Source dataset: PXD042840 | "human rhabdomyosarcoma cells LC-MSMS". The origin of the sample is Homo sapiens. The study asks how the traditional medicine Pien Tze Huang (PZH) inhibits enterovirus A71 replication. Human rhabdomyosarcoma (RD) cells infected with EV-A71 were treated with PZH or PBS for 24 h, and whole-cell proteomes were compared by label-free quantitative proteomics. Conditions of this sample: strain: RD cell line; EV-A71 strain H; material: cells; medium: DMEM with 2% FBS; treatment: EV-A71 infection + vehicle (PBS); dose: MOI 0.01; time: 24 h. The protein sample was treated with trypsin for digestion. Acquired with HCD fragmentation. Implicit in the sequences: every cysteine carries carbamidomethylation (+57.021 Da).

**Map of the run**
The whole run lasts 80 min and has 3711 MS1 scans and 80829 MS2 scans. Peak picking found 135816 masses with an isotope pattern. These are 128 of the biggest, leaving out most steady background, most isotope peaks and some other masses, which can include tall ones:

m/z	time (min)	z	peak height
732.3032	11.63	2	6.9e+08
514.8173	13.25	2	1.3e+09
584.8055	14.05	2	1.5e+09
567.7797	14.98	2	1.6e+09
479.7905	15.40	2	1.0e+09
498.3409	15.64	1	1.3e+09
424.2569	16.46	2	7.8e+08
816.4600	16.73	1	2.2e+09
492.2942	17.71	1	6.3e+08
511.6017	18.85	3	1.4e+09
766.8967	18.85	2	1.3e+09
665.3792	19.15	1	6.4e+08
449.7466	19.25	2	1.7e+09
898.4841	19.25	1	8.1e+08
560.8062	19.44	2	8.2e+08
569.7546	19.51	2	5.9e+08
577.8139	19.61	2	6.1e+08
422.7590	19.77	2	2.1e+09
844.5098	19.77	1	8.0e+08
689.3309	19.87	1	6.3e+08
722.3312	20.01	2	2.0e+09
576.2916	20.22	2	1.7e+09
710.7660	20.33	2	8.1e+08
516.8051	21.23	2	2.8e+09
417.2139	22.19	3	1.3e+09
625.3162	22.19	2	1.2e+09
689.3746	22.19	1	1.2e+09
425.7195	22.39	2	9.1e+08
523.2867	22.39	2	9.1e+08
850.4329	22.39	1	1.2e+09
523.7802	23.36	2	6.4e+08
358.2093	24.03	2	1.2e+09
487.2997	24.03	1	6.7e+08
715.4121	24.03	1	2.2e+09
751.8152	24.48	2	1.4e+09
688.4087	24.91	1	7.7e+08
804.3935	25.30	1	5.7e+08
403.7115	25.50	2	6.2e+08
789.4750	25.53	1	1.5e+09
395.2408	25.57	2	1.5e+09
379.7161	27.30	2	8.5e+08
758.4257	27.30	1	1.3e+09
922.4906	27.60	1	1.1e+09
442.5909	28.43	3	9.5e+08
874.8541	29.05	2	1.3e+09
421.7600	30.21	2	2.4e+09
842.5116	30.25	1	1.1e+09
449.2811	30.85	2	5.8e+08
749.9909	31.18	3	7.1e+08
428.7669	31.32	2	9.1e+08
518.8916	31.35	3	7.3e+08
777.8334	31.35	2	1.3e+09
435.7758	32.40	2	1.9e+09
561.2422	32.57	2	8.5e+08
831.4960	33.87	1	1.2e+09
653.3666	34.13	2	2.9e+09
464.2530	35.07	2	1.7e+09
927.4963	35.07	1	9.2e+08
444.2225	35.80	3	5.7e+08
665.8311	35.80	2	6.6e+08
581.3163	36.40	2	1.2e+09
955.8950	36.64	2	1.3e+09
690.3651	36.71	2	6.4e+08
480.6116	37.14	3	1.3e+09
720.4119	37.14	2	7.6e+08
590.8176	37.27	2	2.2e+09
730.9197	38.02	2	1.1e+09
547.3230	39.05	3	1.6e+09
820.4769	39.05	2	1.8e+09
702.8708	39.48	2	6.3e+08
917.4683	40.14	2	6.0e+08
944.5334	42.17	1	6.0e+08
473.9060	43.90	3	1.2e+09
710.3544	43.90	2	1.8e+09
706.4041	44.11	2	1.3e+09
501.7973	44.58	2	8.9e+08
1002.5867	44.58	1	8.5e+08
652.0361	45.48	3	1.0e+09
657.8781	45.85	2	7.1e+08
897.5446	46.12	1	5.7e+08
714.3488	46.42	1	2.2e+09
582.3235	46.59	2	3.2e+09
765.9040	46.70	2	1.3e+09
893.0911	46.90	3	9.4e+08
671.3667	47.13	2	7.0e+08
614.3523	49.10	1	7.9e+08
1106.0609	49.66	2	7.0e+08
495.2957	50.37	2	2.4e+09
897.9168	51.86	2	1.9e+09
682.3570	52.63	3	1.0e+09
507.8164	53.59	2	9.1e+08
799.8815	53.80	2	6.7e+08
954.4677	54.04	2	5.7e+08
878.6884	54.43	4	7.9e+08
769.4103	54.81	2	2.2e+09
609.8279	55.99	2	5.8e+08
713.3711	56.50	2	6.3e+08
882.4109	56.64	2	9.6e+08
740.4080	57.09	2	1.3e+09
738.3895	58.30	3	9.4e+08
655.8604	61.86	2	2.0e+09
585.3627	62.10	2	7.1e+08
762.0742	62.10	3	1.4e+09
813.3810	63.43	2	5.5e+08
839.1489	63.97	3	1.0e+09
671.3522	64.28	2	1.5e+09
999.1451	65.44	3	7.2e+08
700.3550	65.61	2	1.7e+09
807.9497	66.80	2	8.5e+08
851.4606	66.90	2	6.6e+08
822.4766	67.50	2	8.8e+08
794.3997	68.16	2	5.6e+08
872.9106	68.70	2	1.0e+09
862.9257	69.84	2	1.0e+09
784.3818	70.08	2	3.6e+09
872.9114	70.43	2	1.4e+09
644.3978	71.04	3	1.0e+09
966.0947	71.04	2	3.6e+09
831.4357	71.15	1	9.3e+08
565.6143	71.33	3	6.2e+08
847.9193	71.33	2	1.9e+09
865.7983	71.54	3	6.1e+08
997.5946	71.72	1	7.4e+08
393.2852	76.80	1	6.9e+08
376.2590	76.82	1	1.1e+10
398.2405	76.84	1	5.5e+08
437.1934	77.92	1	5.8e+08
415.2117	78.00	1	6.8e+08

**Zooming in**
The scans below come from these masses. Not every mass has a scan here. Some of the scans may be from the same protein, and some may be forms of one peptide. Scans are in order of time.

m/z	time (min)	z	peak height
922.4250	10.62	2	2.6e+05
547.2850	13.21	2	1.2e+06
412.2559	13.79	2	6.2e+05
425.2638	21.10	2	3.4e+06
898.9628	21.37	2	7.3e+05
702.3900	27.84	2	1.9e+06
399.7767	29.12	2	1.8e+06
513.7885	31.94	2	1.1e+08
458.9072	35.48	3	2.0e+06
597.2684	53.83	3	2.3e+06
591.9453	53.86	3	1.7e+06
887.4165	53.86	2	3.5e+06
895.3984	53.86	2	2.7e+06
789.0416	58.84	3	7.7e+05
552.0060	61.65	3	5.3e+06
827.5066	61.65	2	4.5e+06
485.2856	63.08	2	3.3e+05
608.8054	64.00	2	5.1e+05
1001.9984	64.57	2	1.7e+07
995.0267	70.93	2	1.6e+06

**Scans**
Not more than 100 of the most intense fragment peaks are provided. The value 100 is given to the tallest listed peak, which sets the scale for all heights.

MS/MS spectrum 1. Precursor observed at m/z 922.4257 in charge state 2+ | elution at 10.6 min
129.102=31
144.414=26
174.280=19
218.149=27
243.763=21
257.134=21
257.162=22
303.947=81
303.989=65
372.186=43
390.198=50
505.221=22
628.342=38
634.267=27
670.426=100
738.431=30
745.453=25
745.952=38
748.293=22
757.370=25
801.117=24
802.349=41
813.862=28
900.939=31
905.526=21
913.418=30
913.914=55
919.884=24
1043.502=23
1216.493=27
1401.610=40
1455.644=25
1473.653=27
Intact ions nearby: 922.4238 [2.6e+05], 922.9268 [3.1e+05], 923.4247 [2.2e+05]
Ranking:
  GKADAGKEGNNPAEN(deam)GDAK | 99%
Peaks accounted for:
  218.15 y2
  390.20 y4
  505.22 y5
  634.27 y6
  802.35 y8
  1216.49 y12
  1401.61 y14
  257.16 b3
  372.19 b4
  628.34 b7
  757.37 b8
  813.86 b17^2
  129.10 y1-H2O
  1455.64 y15-NH3
  913.42 parent-H2O^2
  913.91 parent-NH3^2

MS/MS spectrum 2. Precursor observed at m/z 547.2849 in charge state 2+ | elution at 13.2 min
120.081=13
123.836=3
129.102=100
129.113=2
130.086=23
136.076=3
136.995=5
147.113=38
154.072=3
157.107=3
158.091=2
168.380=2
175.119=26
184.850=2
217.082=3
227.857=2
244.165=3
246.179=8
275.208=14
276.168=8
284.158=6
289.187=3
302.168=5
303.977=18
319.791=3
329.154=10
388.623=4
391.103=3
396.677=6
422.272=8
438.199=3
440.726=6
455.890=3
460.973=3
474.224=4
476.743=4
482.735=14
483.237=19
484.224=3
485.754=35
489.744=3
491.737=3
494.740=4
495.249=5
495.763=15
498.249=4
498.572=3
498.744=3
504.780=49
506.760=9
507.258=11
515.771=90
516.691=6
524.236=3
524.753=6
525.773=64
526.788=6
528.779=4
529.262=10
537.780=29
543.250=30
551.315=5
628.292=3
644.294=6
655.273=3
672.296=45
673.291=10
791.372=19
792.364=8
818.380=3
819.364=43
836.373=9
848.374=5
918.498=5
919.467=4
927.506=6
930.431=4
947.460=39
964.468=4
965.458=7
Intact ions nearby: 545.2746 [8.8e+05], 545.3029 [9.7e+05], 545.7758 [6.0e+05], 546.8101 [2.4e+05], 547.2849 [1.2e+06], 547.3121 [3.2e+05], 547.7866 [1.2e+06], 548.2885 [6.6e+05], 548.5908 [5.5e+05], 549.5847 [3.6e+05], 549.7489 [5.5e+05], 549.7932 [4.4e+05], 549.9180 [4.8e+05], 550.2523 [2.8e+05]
Ranking:
  RGDVDEFKK | 99%
Peaks accounted for:
  147.11 y1
  275.21 y2
  422.27 y3
  551.32 y4
  276.17 y4^2
  440.73 y7^2
  329.15 b3
  543.25 b5
  672.30 b6
  819.36 b7
  947.46 b8
  474.22 b8^2
  129.10 y1-H2O
  130.09 y1-NH3
  919.47 y8-H2O
  655.27 b6-NH3
  930.43 b8-NH3
  129.11 a1
  791.37 a7
  120.08 Imm-F

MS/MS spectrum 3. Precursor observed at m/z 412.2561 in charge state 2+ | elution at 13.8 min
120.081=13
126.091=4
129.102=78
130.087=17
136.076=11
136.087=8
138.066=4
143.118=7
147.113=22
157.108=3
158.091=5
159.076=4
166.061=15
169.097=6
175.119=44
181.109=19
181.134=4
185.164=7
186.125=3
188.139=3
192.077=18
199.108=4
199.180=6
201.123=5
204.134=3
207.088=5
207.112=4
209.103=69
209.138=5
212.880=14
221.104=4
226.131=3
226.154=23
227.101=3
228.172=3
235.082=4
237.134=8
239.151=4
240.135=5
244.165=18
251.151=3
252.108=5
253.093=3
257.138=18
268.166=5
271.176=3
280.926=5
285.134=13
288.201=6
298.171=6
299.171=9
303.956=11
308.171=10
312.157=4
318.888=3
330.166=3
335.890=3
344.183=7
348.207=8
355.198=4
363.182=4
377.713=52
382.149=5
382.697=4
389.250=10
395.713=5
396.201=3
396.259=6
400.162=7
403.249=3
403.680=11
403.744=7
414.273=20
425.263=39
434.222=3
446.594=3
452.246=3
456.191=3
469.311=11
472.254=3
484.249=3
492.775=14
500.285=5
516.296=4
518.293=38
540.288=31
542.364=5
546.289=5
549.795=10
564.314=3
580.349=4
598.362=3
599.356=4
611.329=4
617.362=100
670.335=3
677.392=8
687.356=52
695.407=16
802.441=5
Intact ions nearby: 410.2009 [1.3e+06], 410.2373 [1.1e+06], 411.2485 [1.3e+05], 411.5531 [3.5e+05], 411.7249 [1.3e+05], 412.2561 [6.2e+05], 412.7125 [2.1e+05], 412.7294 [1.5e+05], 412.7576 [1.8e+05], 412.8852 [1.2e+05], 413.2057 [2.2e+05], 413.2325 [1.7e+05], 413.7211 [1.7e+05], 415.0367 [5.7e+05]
Ranking:
  KPEPKPK | 65%
Peaks accounted for:
  147.11 y1
  244.17 y2
  469.31 y4
  695.41 y6
  348.21 y6^2
  226.15 b2
  355.20 b3
  452.25 b4
  580.35 b5
  677.39 b6
  129.10 y1-H2O
  130.09 y1-NH3
  403.25 parent-H2O^2
  403.74 parent-NH3^2

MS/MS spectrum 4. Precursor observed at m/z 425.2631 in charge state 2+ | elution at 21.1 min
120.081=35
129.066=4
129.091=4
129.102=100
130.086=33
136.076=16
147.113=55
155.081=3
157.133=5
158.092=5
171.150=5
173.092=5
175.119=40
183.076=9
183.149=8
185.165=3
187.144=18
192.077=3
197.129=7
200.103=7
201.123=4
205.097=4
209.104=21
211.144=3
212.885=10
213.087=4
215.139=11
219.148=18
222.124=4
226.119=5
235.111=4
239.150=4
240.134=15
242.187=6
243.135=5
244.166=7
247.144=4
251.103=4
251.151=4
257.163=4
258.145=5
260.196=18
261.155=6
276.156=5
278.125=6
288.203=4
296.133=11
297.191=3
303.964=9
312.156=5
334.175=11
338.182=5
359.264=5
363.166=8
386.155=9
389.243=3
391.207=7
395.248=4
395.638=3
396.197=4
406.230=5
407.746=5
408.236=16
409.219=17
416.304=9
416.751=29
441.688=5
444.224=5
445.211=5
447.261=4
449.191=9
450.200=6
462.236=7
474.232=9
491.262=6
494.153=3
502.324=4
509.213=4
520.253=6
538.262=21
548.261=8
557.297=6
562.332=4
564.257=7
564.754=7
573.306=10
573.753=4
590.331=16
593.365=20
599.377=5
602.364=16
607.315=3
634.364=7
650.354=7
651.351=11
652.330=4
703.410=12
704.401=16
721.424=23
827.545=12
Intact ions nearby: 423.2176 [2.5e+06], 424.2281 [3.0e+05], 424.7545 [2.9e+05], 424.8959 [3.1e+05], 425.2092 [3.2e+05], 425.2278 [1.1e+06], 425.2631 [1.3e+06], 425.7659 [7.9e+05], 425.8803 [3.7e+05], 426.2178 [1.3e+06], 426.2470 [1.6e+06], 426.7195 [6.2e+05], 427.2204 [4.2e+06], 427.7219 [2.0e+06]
Ranking:
  KQSFVLK | 99%
Peaks accounted for:
  147.11 y1
  260.20 y2
  359.26 y3
  593.37 y5
  721.42 y6
  257.16 b2
  491.26 b4
  590.33 b5
  703.41 b6
  129.10 y1-H2O
  130.09 y1-NH3
  242.19 y2-H2O
  704.40 y6-NH3
  239.15 b2-H2O
  240.13 b2-NH3
  474.23 b4-NH3
  573.31 b5-NH3
  562.33 a5
  416.75 parent-NH3^2
  334.18 internal-SFV
  363.17 internal-QSF
  447.26 internal-SFVL
  462.24 internal-QSFV
  120.08 Imm-F

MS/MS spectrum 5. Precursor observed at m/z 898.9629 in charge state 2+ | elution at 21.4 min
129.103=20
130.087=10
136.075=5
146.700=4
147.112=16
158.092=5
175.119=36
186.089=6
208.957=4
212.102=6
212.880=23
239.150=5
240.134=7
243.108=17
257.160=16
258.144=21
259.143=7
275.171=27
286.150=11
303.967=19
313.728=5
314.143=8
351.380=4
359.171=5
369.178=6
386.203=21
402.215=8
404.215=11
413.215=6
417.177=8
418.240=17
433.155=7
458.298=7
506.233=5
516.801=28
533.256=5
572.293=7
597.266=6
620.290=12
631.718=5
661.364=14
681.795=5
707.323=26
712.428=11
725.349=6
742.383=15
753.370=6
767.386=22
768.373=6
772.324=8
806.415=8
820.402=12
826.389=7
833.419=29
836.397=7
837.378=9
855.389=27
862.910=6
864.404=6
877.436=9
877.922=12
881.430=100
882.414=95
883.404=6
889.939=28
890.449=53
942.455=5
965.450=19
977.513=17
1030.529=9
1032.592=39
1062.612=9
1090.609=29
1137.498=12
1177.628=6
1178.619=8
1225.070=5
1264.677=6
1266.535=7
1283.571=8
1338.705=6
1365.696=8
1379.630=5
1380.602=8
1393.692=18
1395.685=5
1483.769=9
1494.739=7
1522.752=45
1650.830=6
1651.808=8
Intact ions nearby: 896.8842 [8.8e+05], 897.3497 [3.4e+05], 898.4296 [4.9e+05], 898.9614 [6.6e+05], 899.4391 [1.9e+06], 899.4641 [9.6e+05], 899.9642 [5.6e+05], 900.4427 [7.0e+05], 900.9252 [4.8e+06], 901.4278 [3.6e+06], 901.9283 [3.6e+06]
Ranking:
  GQGAPAREPIISSEEQK | 99%
Peaks accounted for:
  147.11 y1
  275.17 y2
  404.22 y3
  533.26 y4
  620.29 y5
  707.32 y6
  820.40 y7
  1030.53 y9
  1483.77 y13
  742.38 y13^2
  806.42 y15^2
  186.09 b2
  243.11 b3
  314.14 b4
  767.39 b8
  977.51 b10
  1090.61 b11
  1177.63 b12
  1264.68 b13
  1393.69 b14
  1522.75 b15
  1650.83 b16
  129.10 y1-H2O
  130.09 y1-NH3
  257.16 y2-H2O
  258.14 y2-NH3
  386.20 y3-H2O
  753.37 b15-NH3^2
  158.09 a2
  286.15 a4
  889.94 parent-H2O^2
  890.45 parent-NH3^2
  240.13 internal-APA
  433.16 internal-SSEE

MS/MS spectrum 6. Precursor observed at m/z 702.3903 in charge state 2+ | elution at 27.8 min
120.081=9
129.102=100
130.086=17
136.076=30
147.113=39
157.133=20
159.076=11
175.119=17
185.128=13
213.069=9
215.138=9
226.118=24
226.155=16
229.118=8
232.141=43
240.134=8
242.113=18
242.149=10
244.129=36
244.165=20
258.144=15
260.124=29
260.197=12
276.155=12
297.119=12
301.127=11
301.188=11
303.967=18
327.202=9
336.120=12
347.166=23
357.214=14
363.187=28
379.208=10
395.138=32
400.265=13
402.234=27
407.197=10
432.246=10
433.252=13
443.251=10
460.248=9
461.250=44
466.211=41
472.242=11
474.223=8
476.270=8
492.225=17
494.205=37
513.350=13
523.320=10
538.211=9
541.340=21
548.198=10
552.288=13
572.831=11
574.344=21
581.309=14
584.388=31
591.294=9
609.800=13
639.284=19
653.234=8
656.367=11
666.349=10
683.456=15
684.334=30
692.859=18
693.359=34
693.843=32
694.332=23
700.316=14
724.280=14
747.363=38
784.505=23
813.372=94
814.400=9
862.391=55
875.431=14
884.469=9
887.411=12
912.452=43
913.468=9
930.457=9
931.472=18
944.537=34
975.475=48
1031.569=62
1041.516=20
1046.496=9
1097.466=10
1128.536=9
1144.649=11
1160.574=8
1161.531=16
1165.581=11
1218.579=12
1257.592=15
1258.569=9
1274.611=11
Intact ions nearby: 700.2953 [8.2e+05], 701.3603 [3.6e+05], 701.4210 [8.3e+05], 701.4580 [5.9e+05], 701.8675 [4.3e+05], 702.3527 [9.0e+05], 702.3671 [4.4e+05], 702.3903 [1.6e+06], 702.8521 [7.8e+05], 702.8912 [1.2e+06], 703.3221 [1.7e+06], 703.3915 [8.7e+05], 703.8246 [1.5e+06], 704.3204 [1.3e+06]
Ranking:
  TGTLSCTVALRPK | 99%
Peaks accounted for:
  147.11 y1
  244.17 y2
  400.27 y3
  513.35 y4
  584.39 y5
  683.46 y6
  784.51 y7
  944.54 y8
  1031.57 y9
  1144.65 y10
  572.83 y10^2
  159.08 b2
  260.12 b3
  460.25 b5
  129.10 y1-H2O
  130.09 y1-NH3
  226.16 y2-H2O
  242.11 b3-H2O
  432.25 a5
Probable co-eluting peptide: NREWNIVESEK (2+, m/z 702.35): y2 276.16, y3 363.19, y5 591.29, b5 700.32, b8 1041.52, b9 1128.54, b10 1257.59

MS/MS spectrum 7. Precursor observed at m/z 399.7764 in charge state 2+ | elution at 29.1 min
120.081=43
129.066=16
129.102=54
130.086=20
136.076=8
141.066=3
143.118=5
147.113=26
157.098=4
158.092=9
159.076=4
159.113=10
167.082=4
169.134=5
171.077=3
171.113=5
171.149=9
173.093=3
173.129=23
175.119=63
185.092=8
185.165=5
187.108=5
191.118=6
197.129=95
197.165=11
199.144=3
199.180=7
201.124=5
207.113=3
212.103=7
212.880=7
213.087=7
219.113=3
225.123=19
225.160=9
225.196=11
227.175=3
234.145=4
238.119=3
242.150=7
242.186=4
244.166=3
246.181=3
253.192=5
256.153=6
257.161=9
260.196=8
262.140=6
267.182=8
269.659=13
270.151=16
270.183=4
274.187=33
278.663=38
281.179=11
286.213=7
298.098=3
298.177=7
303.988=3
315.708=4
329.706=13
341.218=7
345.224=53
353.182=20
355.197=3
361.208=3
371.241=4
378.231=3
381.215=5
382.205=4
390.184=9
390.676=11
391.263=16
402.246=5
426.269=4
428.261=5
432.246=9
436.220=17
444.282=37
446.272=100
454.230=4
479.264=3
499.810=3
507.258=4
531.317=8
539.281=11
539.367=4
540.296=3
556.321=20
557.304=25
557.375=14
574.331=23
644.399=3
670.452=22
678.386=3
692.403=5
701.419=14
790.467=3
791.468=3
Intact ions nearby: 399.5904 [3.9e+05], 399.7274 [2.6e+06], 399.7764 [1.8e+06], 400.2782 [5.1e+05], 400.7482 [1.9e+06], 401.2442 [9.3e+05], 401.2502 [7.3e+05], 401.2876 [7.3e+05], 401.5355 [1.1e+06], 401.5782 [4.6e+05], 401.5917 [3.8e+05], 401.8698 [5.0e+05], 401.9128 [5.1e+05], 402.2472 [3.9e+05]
Ranking:
  KLLPSLK | 90%
Peaks accounted for:
  147.11 y1
  260.20 y2
  444.28 y4
  670.45 y6
  242.19 b2
  270.18 b5^2
  129.10 y1-H2O
  130.09 y1-NH3
  426.27 y4-H2O
  225.16 b2-NH3
  391.26 parent-NH3^2
Probable co-eluting peptide: VGLVAVDK (2+, m/z 400.75): b2 157.10, y2 262.14, y3 361.21, y4 432.25, y5 531.32, y6 644.40, y7 701.42

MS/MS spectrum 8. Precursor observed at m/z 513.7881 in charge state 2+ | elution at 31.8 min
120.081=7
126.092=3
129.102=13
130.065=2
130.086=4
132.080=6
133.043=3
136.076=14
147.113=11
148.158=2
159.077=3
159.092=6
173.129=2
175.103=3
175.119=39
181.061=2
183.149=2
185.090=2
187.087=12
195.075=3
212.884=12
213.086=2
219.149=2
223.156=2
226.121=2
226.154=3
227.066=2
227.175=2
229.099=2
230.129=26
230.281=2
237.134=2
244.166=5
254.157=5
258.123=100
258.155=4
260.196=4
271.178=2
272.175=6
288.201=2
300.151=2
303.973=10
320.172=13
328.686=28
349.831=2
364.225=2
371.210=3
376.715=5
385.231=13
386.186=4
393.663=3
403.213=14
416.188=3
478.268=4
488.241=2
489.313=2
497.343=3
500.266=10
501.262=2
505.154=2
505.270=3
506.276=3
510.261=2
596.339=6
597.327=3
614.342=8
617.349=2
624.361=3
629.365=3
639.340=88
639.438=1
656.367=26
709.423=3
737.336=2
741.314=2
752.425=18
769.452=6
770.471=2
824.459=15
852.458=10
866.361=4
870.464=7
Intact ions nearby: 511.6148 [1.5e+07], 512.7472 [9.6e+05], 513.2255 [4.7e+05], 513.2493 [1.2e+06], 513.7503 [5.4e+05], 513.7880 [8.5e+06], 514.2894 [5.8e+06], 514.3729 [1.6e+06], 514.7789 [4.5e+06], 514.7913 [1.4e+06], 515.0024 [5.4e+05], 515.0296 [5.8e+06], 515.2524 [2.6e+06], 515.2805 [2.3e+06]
Ranking: unknown

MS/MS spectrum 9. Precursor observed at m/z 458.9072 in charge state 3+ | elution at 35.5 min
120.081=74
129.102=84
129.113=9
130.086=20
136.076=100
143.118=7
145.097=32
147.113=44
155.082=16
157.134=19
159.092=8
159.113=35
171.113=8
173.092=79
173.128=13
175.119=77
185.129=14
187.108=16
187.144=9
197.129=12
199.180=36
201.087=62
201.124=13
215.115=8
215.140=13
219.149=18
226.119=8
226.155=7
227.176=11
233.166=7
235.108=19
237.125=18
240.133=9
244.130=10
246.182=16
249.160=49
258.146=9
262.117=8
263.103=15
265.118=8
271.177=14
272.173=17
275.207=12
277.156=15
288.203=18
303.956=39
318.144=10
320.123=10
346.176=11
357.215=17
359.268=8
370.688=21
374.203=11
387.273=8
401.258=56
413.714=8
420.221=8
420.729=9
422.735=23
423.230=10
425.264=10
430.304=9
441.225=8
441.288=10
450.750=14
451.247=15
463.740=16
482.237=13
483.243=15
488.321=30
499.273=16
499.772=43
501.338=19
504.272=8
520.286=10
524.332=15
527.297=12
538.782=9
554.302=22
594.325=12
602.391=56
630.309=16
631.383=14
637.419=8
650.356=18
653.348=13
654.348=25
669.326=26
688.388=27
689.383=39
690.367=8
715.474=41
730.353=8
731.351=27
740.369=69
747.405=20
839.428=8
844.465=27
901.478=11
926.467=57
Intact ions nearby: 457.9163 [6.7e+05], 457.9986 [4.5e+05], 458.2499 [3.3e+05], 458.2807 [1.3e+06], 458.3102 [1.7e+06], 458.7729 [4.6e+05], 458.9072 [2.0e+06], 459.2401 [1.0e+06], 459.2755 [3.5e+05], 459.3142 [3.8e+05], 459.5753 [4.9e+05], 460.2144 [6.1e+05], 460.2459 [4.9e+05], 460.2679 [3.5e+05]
Ranking:
  ATYLSVADEHLR | 99%
Peaks accounted for:
  175.12 y1
  288.20 y2
  425.26 y3
  554.30 y4
  669.33 y5
  740.37 y6
  370.69 y6^2
  839.43 y7
  420.22 y7^2
  926.47 y8
  463.74 y8^2
  520.29 y9^2
  173.09 b2
  271.18 y2-NH3
  155.08 b2-H2O
  318.14 b3-H2O
  145.10 a2
  240.13 internal-SVA-H2O
  258.15 internal-SVA
  129.11 Imm-R
  136.08 Imm-Y

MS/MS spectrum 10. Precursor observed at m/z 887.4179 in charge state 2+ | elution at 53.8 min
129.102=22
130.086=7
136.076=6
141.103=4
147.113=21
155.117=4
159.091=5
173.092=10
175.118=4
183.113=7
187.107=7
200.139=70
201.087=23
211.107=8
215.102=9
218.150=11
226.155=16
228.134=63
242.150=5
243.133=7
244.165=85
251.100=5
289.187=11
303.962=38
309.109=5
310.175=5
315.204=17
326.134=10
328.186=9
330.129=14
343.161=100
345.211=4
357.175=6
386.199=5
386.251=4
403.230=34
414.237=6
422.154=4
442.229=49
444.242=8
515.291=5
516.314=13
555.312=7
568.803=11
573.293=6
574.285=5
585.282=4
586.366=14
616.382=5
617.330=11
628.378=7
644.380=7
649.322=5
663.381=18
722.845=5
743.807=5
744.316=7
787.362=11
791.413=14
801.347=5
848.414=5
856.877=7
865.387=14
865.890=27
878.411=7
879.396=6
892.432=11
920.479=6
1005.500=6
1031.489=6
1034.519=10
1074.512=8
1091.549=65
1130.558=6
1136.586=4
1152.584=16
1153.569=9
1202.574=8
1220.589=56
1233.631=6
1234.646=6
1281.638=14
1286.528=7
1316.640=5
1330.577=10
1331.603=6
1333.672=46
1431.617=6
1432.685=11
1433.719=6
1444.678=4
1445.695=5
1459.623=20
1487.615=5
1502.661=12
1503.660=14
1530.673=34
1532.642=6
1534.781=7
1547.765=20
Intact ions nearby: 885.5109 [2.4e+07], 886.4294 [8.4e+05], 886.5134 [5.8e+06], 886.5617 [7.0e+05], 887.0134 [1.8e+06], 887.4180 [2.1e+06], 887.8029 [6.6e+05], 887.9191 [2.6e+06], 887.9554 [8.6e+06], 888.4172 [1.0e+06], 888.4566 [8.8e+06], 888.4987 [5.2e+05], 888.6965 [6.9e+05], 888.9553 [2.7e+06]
Ranking:
  AEEYEFLTPVEEAPK plus a sodium ion in place of a proton (+21.982 Da), site not determined | 90%
Peaks accounted for:
  147.11 y1
  244.17 y2
  315.20 y3
  444.24 y4
  892.43 y8
  1152.58 y10
  1281.64 y11
  1444.68 y12
  722.85 y12^2
  787.36 y13^2
  201.09 b2
  330.13 b3
  1330.58 b11
  1459.62 b12
  1530.67 b13
  129.10 y1-H2O
  130.09 y1-NH3
  226.16 y2-H2O
  173.09 a2
  1431.62 a12
  1502.66 a13
  878.41 parent-H2O^2
  422.15 internal-EEY
  136.08 Imm-Y
  1503.66 a13 iso1

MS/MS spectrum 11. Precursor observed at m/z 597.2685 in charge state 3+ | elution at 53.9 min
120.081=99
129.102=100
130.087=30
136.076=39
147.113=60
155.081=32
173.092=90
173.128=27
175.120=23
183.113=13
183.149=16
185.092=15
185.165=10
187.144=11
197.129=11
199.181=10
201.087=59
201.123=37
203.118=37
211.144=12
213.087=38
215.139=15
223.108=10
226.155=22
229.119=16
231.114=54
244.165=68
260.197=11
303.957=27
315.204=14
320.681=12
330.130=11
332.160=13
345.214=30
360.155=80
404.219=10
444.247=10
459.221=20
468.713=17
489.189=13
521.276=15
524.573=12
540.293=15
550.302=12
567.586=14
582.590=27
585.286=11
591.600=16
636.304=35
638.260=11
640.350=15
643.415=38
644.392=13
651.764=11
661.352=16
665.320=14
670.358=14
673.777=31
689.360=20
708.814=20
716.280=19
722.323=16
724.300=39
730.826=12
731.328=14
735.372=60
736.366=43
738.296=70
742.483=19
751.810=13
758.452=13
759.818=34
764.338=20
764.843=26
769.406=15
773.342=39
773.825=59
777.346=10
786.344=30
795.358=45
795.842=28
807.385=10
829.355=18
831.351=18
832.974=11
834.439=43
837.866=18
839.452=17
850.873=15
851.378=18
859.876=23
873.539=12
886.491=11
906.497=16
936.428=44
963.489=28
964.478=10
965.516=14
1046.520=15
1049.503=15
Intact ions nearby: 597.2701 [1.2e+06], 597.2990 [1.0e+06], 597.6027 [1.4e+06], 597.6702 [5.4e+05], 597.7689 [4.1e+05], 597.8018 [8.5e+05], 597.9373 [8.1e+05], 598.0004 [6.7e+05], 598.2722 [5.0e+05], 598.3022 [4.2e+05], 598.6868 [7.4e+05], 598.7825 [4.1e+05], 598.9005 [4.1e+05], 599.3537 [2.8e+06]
Relative to scan 10, the neutral mass is about 15.96 Da heavier. Recurring here: that scan's b2, b3, y1, y2, y3 and y4. Shifted by that mass, divided by the ion's charge: scan 10's y12^2 to 730.83, y13^2 to 795.36.
Ranking:
  AEEYEFLTPVEEAPK + a calcium ion in place of two protons (+37.947 Da) (site open) | 90%
Peaks accounted for:
  147.11 y1
  244.17 y2
  315.20 y3
  444.25 y4
  769.41 y7
  730.83 y12^2
  795.36 y13^2
  859.88 y14^2
  201.09 b2
  330.13 b3
  129.10 y1-H2O
  130.09 y1-NH3
  226.16 y2-H2O
  722.32 y12-NH3^2
  786.34 y13-H2O^2
  850.87 y14-H2O^2
  173.09 a2
  591.60 parent-NH3^3
  120.08 Imm-F
  136.08 Imm-Y
  731.33 y12^2 iso1
  851.38 y14-H2O^2 iso1

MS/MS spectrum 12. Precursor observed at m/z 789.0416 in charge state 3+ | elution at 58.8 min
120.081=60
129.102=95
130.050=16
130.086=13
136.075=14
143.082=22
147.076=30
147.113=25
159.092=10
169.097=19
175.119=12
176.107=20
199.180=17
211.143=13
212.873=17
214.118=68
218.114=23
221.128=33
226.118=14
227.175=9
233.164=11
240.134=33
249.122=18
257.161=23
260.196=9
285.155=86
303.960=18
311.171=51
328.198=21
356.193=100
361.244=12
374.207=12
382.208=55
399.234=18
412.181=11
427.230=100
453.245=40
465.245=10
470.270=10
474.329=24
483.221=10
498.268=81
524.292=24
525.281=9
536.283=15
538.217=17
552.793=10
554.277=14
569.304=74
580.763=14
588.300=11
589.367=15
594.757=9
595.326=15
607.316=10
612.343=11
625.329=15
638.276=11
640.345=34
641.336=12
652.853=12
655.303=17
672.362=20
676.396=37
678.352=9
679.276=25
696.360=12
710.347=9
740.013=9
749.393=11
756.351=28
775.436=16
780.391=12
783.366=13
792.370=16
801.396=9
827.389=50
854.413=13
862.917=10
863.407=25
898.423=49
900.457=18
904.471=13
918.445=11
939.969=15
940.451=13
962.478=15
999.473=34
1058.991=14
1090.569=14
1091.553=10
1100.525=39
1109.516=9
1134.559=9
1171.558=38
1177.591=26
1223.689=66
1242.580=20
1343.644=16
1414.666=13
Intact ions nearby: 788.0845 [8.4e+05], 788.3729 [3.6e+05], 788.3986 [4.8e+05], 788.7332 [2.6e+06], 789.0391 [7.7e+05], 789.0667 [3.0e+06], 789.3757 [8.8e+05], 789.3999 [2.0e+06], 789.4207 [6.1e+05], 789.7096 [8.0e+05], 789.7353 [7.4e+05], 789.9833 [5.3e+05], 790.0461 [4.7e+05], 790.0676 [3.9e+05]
Ranking:
  FTDDDKTDHLSWEWN(deam)LTIK | 98%
Peaks accounted for:
  147.11 y1
  260.20 y2
  361.24 y3
  474.33 y4
  775.44 y6
  904.47 y7
  1090.57 y8
  1177.59 y9
  1058.99 y17^2
  1109.52 y18^2
  740.01 y18^3
  249.12 b2
  412.18 b7^2
  538.22 b9^2
  594.76 b10^2
  638.28 b11^2
  129.10 y1-H2O
  130.09 y1-NH3
  1100.53 y18-H2O^2
  221.13 a2
  783.37 parent-NH3^3
  120.08 Imm-F
  159.09 Imm-W

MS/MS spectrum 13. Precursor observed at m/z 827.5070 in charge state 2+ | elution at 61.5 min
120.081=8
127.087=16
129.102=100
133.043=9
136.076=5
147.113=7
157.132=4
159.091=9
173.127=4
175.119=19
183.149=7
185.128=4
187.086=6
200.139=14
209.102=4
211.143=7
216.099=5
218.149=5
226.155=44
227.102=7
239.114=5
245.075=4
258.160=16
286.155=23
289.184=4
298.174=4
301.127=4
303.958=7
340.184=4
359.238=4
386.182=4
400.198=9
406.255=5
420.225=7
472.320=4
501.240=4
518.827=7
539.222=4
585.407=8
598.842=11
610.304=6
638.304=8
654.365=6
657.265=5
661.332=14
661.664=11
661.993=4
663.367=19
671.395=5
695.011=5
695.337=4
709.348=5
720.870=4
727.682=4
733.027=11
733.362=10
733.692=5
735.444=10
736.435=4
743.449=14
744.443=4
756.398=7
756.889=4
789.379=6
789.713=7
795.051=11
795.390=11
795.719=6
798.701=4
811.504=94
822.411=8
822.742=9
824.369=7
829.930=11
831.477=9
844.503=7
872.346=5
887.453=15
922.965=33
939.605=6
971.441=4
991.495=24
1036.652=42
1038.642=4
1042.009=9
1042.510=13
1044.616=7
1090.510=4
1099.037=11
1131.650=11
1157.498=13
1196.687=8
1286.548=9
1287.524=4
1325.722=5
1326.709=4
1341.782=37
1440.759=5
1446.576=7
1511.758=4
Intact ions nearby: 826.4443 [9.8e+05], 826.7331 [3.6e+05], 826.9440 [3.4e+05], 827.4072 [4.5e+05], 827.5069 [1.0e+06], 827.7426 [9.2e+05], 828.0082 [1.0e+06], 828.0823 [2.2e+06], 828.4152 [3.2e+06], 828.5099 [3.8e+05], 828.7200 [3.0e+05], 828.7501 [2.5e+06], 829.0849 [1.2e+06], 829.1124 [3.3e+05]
Ranking:
  LAKPLSSLTPLIMAAK | 90%
Peaks accounted for:
  147.11 y1
  218.15 y2
  289.18 y3
  420.23 y4
  743.45 y7
  844.50 y8
  1044.62 y10
  1131.65 y11
  1341.78 y13
  671.40 y13^2
  735.44 y14^2
  185.13 b2
  129.10 y1-H2O
  200.14 y2-H2O
  157.13 a2

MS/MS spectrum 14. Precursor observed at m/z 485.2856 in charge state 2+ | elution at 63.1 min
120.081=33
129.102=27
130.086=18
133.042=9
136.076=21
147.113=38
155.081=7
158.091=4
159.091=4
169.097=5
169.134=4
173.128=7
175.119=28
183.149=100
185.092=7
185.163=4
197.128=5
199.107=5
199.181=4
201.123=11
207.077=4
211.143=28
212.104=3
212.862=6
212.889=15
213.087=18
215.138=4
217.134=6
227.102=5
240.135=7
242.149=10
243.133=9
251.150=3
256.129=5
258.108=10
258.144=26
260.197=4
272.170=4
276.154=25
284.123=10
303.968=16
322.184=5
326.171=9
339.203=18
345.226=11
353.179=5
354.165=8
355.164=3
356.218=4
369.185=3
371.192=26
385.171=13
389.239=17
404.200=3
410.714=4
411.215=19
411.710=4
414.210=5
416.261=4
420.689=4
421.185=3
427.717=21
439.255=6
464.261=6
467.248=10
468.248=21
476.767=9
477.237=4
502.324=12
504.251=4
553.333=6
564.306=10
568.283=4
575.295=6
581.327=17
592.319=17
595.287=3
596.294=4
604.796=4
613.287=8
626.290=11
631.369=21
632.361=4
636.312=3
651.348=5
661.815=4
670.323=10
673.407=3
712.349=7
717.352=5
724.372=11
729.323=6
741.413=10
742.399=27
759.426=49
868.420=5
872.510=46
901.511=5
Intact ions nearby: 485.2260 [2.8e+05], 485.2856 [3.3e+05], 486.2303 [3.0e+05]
Ranking:
  PLQELIEK | 99%
Peaks accounted for:
  147.11 y1
  276.15 y2
  389.24 y3
  502.32 y4
  631.37 y5
  759.43 y6
  872.51 y7
  211.14 b2
  339.20 b3
  468.25 b4
  581.33 b5
  129.10 y1-H2O
  130.09 y1-NH3
  258.14 y2-H2O
  741.41 y6-H2O
  742.40 y6-NH3
  564.31 b5-NH3
  183.15 a2
  553.33 a5
  476.77 parent-NH3^2
  215.14 internal-EL-CO
  242.15 internal-LQ
  243.13 internal-EL
  258.11 internal-QE
  356.22 internal-ELI
  371.19 internal-LQE

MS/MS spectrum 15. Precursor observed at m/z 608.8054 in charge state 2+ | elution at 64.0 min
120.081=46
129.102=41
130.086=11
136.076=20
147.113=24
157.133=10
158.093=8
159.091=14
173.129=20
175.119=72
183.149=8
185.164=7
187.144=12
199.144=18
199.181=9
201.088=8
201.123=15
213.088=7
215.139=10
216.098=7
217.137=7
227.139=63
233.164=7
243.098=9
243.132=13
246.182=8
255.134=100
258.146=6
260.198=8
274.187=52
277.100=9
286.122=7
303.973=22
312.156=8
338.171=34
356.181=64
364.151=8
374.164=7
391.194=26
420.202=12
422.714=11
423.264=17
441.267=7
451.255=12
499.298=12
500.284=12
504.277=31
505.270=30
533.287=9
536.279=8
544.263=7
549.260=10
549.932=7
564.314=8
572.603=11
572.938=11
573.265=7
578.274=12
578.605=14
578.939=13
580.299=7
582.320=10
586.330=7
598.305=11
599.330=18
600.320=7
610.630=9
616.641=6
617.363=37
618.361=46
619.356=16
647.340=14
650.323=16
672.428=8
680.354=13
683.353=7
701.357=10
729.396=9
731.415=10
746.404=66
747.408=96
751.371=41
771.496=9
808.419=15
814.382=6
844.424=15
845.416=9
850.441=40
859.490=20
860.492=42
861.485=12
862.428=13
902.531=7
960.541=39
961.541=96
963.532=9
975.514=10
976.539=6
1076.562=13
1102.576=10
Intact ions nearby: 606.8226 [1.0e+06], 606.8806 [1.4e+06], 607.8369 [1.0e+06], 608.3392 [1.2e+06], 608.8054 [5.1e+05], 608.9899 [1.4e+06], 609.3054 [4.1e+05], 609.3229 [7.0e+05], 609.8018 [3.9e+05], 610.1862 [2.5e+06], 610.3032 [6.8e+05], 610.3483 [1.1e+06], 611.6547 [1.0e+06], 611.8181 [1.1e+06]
Ranking: unknown

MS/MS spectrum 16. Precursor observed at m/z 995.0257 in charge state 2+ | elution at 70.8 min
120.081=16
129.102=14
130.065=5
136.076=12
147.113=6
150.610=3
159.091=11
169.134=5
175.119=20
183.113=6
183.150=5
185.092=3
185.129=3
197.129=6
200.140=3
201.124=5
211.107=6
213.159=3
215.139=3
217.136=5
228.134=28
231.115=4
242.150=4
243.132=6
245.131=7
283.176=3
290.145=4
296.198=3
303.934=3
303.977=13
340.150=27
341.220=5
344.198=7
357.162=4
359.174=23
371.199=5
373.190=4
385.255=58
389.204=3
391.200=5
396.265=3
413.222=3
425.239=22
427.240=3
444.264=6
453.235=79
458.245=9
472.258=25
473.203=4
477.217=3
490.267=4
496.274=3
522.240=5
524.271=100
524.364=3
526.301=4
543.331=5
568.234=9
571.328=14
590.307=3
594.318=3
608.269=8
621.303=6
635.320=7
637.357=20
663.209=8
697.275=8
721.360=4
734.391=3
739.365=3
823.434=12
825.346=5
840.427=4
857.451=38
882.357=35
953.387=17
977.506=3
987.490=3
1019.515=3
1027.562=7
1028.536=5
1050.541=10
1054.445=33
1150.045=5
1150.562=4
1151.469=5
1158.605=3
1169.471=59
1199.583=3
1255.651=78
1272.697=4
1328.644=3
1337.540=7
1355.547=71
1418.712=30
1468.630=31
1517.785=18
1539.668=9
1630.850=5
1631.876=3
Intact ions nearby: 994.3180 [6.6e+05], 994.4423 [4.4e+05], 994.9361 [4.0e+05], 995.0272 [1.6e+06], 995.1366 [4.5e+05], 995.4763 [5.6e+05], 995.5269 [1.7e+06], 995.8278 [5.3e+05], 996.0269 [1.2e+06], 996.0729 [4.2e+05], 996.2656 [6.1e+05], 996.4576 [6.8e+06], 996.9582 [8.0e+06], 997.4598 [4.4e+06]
Ranking:
  GAVMIVYPMGLPPYDPIR | 99%
Peaks accounted for:
  175.12 y1
  385.26 y3
  857.45 y7
  1027.56 y9
  1158.61 y10
  1255.65 y11
  1418.71 y12
  1517.79 y13
  228.13 b3
  359.17 b4
  472.26 b5
  571.33 b6
  734.39 b7
  1019.52 b10
  840.43 y7-NH3
  200.14 a3
  444.26 a5
  543.33 a6
  344.20 internal-VMI
  473.20 internal-PPYD
  136.08 Imm-Y

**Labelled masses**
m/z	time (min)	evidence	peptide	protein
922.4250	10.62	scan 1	GKADAGKEGNNPAEN(deam)GDAK	HMGN2
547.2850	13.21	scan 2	RGDVDEFKK	FAM118B
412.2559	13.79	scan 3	KPEPKPK (uncertain)	HMGN2, if the peptide is right
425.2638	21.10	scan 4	KQSFVLK	ARHGDIA
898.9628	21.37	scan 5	GQGAPAREPIISSEEQK	CFAP298
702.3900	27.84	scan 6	TGTLSCTVALRPK	ENG
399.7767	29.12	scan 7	KLLPSLK	FAM118B
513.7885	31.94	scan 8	unknown	-
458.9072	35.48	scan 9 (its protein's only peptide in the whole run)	ATYLSVADEHLR	TTYH2 (rests on one peptide)
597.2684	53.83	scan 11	AEEYEFLTPVEEAPK and a calcium ion in place of two protons (+37.947 Da), position not fixed by the fragments	ARHGDIA
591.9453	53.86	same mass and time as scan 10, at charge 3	AEEYEFLTPVEEAPK with a sodium ion in place of a proton (+21.982 Da) (unlocalised)	ARHGDIA
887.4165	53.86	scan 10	AEEYEFLTPVEEAPK + a sodium ion in place of a proton (+21.982 Da) (site open)	ARHGDIA
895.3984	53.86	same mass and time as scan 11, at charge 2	AEEYEFLTPVEEAPK with a calcium ion in place of two protons (+37.947 Da) (unlocalised)	ARHGDIA
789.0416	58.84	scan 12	FTDDDKTDHLSWEWN(deam)LTIK	ARHGDIA
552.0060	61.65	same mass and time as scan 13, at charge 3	LAKPLSSLTPLIMAAK	PAK2
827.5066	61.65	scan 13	LAKPLSSLTPLIMAAK	PAK2
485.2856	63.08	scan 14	PLQELIEK	MOB1A (or a close relative)
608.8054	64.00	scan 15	unknown	-
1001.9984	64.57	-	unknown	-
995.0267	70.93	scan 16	GAVMIVYPMGLPPYDPIR	CFAP298

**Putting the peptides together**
- Scans 2 and 7: 2 peptides of Protein FAM118B (FAM118B, Q9BPY3). These scans cover residues 30-36 and 280-288 of its 351 residues.
- Scans 4, 10, 11 and 12: 3 peptides of Rho GDP-dissociation inhibitor 1 (ARHGDIA, P52565). These scans cover residues 99-105, 153-167 and 181-199 of its 204 residues.
- Scans 5 and 16: 2 peptides of Cilia- and flagella-associated protein 298 (CFAP298, P57076). These scans cover residues 148-165 and 224-240 of its 290 residues.